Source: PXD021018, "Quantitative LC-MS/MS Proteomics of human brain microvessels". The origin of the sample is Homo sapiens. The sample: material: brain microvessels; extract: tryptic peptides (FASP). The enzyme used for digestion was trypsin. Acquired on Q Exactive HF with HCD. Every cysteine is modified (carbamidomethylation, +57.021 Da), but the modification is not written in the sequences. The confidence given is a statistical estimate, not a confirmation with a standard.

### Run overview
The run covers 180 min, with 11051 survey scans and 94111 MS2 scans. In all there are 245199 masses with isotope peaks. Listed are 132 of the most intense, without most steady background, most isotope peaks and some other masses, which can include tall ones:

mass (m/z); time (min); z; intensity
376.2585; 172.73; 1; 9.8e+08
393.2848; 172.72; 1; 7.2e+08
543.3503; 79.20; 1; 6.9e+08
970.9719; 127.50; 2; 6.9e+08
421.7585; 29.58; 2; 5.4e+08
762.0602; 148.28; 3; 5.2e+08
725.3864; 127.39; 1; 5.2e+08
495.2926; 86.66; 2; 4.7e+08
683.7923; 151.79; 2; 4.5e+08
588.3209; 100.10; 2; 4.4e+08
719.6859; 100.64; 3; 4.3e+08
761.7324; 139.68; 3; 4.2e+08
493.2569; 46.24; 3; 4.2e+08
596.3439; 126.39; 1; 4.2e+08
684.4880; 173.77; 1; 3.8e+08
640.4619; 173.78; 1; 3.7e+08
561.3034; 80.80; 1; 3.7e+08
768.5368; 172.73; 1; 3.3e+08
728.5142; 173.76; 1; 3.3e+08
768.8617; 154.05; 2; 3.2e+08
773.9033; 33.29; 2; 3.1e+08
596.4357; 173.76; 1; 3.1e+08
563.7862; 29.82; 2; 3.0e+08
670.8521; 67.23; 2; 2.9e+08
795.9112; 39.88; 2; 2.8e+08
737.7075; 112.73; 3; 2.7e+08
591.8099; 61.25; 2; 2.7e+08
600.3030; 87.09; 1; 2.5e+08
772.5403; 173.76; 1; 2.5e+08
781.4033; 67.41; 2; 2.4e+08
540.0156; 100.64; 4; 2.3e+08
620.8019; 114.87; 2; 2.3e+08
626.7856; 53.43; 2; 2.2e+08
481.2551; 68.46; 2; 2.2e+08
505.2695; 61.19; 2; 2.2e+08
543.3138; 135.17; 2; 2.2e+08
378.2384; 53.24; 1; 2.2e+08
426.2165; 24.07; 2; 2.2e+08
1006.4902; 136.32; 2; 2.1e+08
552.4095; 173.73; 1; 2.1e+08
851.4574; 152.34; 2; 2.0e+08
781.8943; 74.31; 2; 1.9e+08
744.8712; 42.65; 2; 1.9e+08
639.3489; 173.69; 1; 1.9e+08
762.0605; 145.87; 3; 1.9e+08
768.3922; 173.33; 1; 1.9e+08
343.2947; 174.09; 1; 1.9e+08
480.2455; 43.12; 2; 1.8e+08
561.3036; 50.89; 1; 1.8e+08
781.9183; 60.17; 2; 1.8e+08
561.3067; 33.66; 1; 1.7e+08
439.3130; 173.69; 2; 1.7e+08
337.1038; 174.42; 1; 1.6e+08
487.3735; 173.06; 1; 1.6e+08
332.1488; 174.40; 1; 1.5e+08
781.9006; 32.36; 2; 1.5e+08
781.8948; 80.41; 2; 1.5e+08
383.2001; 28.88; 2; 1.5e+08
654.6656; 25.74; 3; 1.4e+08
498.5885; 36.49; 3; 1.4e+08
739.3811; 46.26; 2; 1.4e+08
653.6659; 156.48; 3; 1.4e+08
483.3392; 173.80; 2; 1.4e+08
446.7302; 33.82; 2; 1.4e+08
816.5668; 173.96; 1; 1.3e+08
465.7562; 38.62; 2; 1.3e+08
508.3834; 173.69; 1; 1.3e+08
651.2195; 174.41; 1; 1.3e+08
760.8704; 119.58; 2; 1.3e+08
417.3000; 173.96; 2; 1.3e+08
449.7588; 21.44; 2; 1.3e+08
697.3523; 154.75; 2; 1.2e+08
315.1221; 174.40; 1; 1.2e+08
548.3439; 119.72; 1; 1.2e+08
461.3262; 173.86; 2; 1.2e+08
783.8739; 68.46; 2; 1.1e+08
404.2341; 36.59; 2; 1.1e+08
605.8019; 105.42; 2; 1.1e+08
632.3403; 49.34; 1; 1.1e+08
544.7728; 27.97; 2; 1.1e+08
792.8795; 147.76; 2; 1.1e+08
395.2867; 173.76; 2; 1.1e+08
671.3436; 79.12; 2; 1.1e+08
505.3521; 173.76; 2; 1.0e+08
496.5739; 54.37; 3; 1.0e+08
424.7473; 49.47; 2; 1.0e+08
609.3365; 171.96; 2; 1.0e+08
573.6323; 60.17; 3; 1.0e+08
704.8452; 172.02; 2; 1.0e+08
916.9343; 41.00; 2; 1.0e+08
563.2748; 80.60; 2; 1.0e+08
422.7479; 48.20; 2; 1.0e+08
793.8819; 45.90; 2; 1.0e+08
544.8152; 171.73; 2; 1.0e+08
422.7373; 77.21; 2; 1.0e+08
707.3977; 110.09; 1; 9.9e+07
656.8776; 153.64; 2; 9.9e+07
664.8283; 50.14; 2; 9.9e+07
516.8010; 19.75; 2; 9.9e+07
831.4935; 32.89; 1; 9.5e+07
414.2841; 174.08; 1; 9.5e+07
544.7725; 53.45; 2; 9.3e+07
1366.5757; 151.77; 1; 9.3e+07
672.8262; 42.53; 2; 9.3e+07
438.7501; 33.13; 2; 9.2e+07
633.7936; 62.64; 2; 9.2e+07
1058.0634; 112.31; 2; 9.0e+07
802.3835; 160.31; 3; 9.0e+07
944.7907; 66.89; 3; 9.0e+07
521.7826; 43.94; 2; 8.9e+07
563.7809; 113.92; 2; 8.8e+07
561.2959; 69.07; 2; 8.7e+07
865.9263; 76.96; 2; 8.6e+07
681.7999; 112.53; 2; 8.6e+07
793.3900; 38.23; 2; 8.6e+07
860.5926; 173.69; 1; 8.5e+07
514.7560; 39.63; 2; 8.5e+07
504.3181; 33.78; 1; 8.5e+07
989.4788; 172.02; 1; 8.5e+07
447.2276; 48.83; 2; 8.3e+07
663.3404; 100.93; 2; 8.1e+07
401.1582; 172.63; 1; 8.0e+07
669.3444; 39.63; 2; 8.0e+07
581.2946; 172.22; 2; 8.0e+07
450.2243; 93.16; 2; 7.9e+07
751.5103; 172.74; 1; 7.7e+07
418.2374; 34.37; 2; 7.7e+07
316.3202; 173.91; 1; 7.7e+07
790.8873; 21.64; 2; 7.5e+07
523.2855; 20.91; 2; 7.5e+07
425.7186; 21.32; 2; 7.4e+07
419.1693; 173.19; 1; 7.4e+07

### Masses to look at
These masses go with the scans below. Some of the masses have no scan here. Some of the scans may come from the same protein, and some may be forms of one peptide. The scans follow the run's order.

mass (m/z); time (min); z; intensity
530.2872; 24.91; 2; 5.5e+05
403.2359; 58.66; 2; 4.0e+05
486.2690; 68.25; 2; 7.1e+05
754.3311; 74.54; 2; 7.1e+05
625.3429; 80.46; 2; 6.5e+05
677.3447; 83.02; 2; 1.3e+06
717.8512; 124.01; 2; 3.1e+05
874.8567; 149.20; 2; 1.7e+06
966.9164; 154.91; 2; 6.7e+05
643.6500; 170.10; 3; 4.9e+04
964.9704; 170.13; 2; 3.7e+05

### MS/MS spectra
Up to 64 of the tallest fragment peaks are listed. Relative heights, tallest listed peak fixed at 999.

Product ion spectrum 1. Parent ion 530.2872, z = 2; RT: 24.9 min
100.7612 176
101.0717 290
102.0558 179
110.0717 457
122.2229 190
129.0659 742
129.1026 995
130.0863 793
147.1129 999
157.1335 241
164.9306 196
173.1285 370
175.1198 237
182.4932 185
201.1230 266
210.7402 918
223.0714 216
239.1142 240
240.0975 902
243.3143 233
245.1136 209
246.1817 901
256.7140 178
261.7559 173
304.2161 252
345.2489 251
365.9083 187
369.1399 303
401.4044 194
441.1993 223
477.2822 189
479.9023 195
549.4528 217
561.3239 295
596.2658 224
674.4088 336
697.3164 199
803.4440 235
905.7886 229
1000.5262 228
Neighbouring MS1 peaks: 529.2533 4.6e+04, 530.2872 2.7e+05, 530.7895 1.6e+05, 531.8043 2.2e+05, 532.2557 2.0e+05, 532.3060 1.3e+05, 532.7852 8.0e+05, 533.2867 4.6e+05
Leading candidate: QQELDTVVK
Confidence in the match: 99%
Ion assignments: 101.0717 -> a1+, 102.0558 -> Imm-E, 129.1026 -> y1-H2O+, 130.0863 -> y1-NH3+, 147.1129 -> y1+, 173.1285 -> TV-CO internal, 201.1230 -> TV internal, 239.1142 -> b2-H2O+, 240.0975 -> b2-NH3+, 246.1817 -> y2+, 345.2489 -> y3+, 369.1399 -> b3-NH3+, 561.3239 -> y5+, 596.2658 -> b5-H2O+, 674.4088 -> y6+, 697.3164 -> b6-H2O+, 803.4440 -> y7+

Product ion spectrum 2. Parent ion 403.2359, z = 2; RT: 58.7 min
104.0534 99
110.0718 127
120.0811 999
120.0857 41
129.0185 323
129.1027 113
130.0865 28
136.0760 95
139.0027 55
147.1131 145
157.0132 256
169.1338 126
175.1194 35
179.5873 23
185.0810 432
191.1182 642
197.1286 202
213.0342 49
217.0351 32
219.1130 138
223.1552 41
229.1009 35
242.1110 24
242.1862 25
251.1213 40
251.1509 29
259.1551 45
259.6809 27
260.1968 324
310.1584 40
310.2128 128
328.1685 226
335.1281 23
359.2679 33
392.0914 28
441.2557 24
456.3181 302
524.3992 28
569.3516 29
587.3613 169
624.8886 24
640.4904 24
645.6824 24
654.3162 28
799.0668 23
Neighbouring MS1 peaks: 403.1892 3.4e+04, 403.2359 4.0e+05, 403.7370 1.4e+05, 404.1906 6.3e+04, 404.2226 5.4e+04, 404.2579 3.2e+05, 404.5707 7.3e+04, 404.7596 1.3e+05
Leading candidate: AFMPVLK
Confidence in the match: 99%
Ion assignments: 104.0534 -> Imm-M, 120.0811 -> Imm-F, 129.1027 -> y1-H2O+, 130.0865 -> y1-NH3+, 147.1131 -> y1+, 169.1338 -> PV-CO internal, 191.1182 -> a2+, 197.1286 -> PV internal, 219.1130 -> b2+, 229.1009 -> MP internal, 242.1862 -> y2-H2O+, 260.1968 -> y2+, 310.2128 -> PVL internal, 328.1685 -> MPV internal, 359.2679 -> y3+, 441.2557 -> MPVL internal, 456.3181 -> y4+, 587.3613 -> y5+

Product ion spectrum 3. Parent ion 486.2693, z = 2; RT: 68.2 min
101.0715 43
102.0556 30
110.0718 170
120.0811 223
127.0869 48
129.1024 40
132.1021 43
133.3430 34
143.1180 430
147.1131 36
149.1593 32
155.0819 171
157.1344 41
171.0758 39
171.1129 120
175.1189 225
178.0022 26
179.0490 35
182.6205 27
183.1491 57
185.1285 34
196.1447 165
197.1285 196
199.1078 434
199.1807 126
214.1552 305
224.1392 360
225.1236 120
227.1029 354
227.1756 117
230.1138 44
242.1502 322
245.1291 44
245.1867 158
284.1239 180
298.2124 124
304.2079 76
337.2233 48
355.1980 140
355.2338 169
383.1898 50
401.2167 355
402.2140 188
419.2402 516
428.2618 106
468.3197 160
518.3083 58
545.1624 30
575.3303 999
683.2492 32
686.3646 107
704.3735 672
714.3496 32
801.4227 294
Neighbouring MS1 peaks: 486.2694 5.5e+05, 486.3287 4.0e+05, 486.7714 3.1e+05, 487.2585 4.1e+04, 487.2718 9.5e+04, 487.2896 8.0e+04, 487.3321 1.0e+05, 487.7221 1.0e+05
Leading candidate: GLPEGVPFR
Confidence in the match: 99%
Ion assignments: 102.0556 -> Imm-E, 120.0811 -> Imm-F, 143.1180 -> a2+, 171.1129 -> b2+, 175.1189 -> y1+, 197.1285 -> VP internal, 199.1078 -> PE-CO internal, 227.1029 -> PE internal, 245.1291 -> PF internal, 284.1239 -> PEG internal, 383.1898 -> PEGV internal, 401.2167 -> y7++, 402.2140 -> y3-NH3+, 419.2402 -> y3+, 518.3083 -> y4+, 575.3303 -> y5+, 686.3646 -> y6-H2O+, 704.3735 -> y6+, 801.4227 -> y7+

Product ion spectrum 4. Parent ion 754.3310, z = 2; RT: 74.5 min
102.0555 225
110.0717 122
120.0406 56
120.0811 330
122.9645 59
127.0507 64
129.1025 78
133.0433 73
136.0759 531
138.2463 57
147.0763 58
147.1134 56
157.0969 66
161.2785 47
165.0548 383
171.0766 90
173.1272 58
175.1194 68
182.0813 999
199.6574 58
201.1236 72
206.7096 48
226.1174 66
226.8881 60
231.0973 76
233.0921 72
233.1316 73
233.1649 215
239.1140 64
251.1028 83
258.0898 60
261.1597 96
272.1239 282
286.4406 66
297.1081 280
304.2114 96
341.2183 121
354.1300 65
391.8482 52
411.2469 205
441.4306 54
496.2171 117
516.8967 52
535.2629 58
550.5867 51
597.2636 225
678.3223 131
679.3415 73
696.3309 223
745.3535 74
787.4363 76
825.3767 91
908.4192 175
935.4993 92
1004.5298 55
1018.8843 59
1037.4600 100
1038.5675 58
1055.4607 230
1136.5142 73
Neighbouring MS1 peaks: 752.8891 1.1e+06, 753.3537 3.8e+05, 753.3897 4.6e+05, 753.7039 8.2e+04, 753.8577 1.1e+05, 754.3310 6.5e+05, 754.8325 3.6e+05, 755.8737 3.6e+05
Leading candidate: SDGVHTVETEVGDY
Confidence in the match: 99%
Ion assignments: 102.0555 -> Imm-E, 110.0717 -> Imm-H, 129.1025 -> GV-CO internal, 136.0759 -> Imm-Y, 157.0969 -> GV internal, 173.1272 -> TV-CO internal, 182.0813 -> y1+, 201.1236 -> TV internal, 231.0973 -> ET internal, 239.1140 -> HT internal, 272.1239 -> DGV internal, 297.1081 -> y2+, 354.1300 -> y3+, 496.2171 -> b5+, 597.2636 -> b6+, 678.3223 -> b7-H2O+, 696.3309 -> b7+, 825.3767 -> b8+, 908.4192 -> b9-H2O+, 1037.4600 -> b10-H2O+, 1055.4607 -> b10+, 1136.5142 -> b11-H2O+

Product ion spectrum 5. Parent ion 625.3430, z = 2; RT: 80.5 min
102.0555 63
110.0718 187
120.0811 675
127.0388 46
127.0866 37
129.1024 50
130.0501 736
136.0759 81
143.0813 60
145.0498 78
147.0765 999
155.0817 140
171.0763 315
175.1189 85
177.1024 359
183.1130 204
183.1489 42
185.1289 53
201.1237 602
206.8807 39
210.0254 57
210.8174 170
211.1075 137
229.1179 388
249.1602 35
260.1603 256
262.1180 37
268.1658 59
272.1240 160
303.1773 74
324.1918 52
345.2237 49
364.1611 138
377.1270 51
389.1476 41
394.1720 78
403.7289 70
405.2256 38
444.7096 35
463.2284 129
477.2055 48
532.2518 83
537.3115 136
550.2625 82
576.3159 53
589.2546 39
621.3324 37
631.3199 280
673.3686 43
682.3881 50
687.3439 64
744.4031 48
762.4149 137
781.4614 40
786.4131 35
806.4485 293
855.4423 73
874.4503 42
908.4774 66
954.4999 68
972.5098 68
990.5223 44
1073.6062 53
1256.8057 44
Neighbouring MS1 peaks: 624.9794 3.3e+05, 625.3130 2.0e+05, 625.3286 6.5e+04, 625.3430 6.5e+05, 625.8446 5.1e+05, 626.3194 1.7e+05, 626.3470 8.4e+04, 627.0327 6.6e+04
Leading candidate: EVLPEHVSVLQ
Confidence in the match: 98%
Ion assignments: 102.0555 -> a1+, 110.0718 -> Imm-H, 130.0501 -> y1-NH3+, 147.0765 -> y1+, 201.1237 -> a2+, 211.1075 -> b2-H2O+, 229.1179 -> b2+, 260.1603 -> y2+, 324.1918 -> b3-H2O+, 364.1611 -> PEH internal, 463.2284 -> PEHV internal, 550.2625 -> PEHVS internal, 682.3881 -> y6+, 687.3439 -> b6-H2O+, 786.4131 -> b7-H2O+, 908.4774 -> y8+, 972.5098 -> b9-H2O+, 990.5223 -> b9+

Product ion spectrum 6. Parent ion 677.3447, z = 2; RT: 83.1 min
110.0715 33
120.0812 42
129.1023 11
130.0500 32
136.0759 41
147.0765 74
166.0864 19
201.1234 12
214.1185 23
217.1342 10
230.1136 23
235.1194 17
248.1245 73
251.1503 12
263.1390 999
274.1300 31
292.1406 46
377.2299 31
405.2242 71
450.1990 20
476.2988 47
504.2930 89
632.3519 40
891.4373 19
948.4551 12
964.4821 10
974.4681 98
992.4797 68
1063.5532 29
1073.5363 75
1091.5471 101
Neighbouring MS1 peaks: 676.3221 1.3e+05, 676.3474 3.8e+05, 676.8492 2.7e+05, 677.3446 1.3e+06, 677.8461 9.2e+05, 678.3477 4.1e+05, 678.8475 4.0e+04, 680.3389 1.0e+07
Leading candidate: GPHLVQSDGTVPF
Confidence in the match: 99%
Ion assignments: 110.0715 -> Imm-H, 120.0812 -> Imm-F, 166.0864 -> y1+, 201.1234 -> TV internal, 235.1194 -> PH internal, 251.1503 -> HL internal, 263.1390 -> y2+, 274.1300 -> b3-H2O+, 292.1406 -> b3+, 377.2299 -> a4+, 405.2242 -> b4+, 476.2988 -> a5+, 504.2930 -> b5+, 632.3519 -> b6+, 891.4373 -> b9+, 964.4821 -> a10+, 974.4681 -> b10-H2O+, 992.4797 -> b10+, 1063.5532 -> a11+, 1073.5363 -> b11-H2O+, 1091.5471 -> b11+

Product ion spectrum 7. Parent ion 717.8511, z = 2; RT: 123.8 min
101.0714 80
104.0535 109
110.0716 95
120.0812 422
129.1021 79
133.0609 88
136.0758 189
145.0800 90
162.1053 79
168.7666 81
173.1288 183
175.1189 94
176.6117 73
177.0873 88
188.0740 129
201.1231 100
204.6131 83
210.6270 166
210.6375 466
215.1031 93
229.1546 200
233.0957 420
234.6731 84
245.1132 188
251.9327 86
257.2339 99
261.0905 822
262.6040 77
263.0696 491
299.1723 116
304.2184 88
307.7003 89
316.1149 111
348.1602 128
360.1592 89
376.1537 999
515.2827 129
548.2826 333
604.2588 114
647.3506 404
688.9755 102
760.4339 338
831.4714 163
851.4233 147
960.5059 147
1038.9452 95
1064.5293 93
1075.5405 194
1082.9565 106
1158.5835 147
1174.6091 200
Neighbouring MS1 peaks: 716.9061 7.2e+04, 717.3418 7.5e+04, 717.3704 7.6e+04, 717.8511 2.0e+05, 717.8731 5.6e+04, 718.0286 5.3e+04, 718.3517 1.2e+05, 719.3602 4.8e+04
Leading candidate: MEVDEALVFRPE
Confidence in the match: 99%
Ion assignments: 104.0535 -> Imm-M, 120.0812 -> Imm-F, 233.0957 -> a2+, 245.1132 -> y2+, 261.0905 -> b2+, 316.1149 -> DEA internal, 360.1592 -> b3+, 548.2826 -> y4+, 647.3506 -> y5+, 760.4339 -> y6+, 831.4714 -> y7+, 960.5059 -> y8+, 1075.5405 -> y9+, 1174.6091 -> y10+

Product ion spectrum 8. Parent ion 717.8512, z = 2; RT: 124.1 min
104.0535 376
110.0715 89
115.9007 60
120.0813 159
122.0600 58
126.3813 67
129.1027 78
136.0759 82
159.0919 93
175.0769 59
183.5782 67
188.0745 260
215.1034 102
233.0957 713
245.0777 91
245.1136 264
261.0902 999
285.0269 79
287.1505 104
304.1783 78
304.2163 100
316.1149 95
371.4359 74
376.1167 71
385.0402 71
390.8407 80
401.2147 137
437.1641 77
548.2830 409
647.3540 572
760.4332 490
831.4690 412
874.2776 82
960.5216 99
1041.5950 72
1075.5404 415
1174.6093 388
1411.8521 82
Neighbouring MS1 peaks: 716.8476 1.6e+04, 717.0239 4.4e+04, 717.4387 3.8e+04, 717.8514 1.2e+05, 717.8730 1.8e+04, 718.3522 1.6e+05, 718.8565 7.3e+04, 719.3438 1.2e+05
Same precursor as scan 7 and at about the same time. Recurring here: that scan's y2+, y4+, y5+, y6+, y7+, y8+, y9+ and y10+.
Leading candidate: MEVDEALVFRPE
Confidence in the match: 99%
Ion assignments: 104.0535 -> Imm-M, 120.0813 -> Imm-F, 215.1034 -> VD internal, 233.0957 -> a2+, 245.0777 -> DE internal, 245.1136 -> y2+, 261.0902 -> b2+, 304.1783 -> FR internal, 316.1149 -> DEA internal, 401.2147 -> y3+, 548.2830 -> y4+, 647.3540 -> y5+, 760.4332 -> y6+, 831.4690 -> y7+, 960.5216 -> y8+, 1075.5404 -> y9+, 1174.6093 -> y10+

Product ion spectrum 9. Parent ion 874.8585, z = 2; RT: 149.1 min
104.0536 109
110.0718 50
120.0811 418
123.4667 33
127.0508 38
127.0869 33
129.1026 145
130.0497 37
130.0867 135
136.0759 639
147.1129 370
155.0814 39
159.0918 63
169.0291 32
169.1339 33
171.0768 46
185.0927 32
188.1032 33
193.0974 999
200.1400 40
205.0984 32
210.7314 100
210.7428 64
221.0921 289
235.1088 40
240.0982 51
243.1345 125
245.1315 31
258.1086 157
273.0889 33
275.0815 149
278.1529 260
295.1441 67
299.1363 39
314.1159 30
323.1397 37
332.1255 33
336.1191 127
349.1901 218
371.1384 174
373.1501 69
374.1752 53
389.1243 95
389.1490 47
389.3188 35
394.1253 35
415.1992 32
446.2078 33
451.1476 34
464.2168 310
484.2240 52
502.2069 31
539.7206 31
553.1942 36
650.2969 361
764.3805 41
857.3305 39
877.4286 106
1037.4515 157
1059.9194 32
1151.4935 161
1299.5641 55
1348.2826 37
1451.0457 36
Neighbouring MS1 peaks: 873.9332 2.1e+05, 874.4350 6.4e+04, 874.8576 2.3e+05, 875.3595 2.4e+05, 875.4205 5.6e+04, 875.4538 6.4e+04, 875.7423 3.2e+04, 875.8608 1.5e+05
Leading candidate: GYDDFNCNIWDAMK
Confidence in the match: 99%
Ion assignments: 104.0536 -> Imm-M, 120.0811 -> Imm-F, 129.1026 -> y1-H2O+, 130.0867 -> y1-NH3+, 136.0759 -> Imm-Y, 147.1129 -> y1+, 159.0918 -> Imm-W, 193.0974 -> a2+, 221.0921 -> b2+, 275.0815 -> NC internal, 278.1529 -> y2+, 336.1191 -> b3+, 349.1901 -> y3+, 373.1501 -> WDA internal, 389.1243 -> NCN internal, 394.1253 -> YDD internal, 415.1992 -> IWD internal, 446.2078 -> y4-H2O+, 451.1476 -> b4+, 464.2168 -> y4+, 502.2069 -> NCNI internal, 650.2969 -> y5+, 877.4286 -> y7+, 1037.4515 -> y8+, 1151.4935 -> y9+

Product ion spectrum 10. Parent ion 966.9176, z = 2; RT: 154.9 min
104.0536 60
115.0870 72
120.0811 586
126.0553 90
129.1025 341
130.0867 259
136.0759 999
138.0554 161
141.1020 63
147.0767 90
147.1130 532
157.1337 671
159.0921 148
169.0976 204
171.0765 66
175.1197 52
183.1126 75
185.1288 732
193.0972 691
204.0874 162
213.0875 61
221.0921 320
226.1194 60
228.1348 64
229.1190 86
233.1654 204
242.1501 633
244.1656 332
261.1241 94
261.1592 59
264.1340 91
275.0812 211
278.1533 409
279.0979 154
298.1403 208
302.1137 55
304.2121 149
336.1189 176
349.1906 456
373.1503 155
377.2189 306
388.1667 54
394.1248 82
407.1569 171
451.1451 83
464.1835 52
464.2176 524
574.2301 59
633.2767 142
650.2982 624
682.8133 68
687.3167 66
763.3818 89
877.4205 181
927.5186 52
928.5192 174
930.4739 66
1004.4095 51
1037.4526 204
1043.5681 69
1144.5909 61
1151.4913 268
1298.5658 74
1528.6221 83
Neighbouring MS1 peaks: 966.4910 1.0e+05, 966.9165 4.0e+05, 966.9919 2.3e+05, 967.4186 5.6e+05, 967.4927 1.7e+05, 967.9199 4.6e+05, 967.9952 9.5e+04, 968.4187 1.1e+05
Compared with scan 9, the neutral mass is about 184.12 Da heavier. Recurring here: that scan's y1+, y2+, y3+, y4+, y5+, y7+, y8+ and y9+.
Leading candidate: LAGYDDFNCNIWDAMK
Confidence in the match: 99%
Ion assignments: 104.0536 -> Imm-M, 120.0811 -> Imm-F, 129.1025 -> y1-H2O+, 130.0867 -> y1-NH3+, 136.0759 -> Imm-Y, 147.1130 -> y1+, 157.1337 -> a2+, 159.0921 -> Imm-W, 185.1288 -> b2+, 193.0972 -> GY-CO internal, 221.0921 -> GY internal, 228.1348 -> NI internal, 242.1501 -> b3+, 261.1241 -> y2-NH3+, 275.0812 -> NC internal, 278.1533 -> y2+, 279.0979 -> YD internal, 302.1137 -> WD internal, 336.1189 -> GYD internal, 349.1906 -> y3+, 373.1503 -> WDA internal, 388.1667 -> CNI internal, 394.1248 -> YDD internal, 407.1569 -> AGYD internal, 451.1451 -> GYDD internal, 464.2176 -> y4+, 633.2767 -> y5-NH3+, 650.2982 -> y5+, 763.3818 -> y6+, 877.4205 -> y7+, 1037.4526 -> y8+, 1151.4913 -> y9+, 1298.5658 -> y10+, 1528.6221 -> y12+

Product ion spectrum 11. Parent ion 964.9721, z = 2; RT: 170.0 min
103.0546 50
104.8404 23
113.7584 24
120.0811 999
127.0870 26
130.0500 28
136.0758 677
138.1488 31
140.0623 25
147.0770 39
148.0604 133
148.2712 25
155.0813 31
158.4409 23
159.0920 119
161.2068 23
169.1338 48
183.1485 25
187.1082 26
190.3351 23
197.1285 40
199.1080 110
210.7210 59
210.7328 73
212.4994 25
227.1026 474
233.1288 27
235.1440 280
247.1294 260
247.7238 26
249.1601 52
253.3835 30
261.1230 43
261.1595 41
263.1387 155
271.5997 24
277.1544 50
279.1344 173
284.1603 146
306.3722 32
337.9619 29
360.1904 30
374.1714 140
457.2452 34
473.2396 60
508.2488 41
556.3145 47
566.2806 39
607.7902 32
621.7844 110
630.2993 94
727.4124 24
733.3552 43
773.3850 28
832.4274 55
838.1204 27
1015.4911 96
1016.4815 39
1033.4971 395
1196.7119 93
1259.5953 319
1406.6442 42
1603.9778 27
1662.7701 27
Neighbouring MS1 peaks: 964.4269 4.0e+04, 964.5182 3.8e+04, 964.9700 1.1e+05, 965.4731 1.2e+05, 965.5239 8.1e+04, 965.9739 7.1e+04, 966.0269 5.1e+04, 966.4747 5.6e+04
Leading candidate: VPYPVFESNPEFLYVE
Confidence in the match: 99%
Ion assignments: 120.0811 -> Imm-F, 130.0500 -> y1-H2O+, 136.0758 -> Imm-Y, 148.0604 -> y1+, 169.1338 -> a2+, 197.1285 -> b2+, 199.1080 -> PE-CO internal, 227.1026 -> PE internal, 233.1288 -> PY-CO internal, 235.1440 -> YV-CO internal, 247.1294 -> y2+, 249.1601 -> LY-CO internal, 261.1230 -> PY internal, 261.1595 -> FL internal, 263.1387 -> YV internal, 277.1544 -> LY internal, 360.1904 -> b3+, 374.1714 -> PEF internal, 457.2452 -> b4+, 473.2396 -> PVFE internal, 556.3145 -> b5+, 733.3552 -> PYPVFE internal, 832.4274 -> b7+, 1015.4911 -> b9-H2O+, 1016.4815 -> b9-NH3+, 1033.4971 -> b9+, 1259.5953 -> b11+

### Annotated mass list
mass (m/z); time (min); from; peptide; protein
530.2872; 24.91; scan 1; QQELDTVVK; LMAN1
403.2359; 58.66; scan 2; AFMPVLK; SEC31A
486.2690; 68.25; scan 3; GLPEGVPFR; GTF2I
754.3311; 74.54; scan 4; SDGVHTVETEVGDY; TMED5
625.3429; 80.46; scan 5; EVLPEHVSVLQ; EPM2AIP1
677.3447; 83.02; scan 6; GPHLVQSDGTVPF; LMAN1
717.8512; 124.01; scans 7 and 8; MEVDEALVFRPE; EPM2AIP1
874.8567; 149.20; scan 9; GYDDFNCNIWDAMK; GNB2
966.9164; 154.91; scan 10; LAGYDDFNCNIWDAMK; GNB2
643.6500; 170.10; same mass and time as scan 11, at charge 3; VPYPVFESNPEFLYVE; GTF2I
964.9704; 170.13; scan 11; VPYPVFESNPEFLYVE; GTF2I

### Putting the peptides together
- Scans 1 and 6: 2 peptides of Protein ERGIC-53 (LMAN1, P49257). These scans cover residues 54-66 and 386-394 of its 510 residues.
- Scans 3 and 11: 2 peptides of General transcription factor II-I (GTF2I, P78347). These scans cover residues 595-610 and 773-781 of its 998 residues.
- Scans 5, 7 and 8: 2 peptides of EPM2A-interacting protein 1 (EPM2AIP1, Q7L775). These scans cover residues 10-21 and 131-141 of its 607 residues.
- Scans 9 and 10: 2 peptides of Guanine nucleotide-binding protein G(I)/G(S)/G(T) subunit beta-2 (GNB2, P62879). These scans cover residues 286-301 of its 340 residues.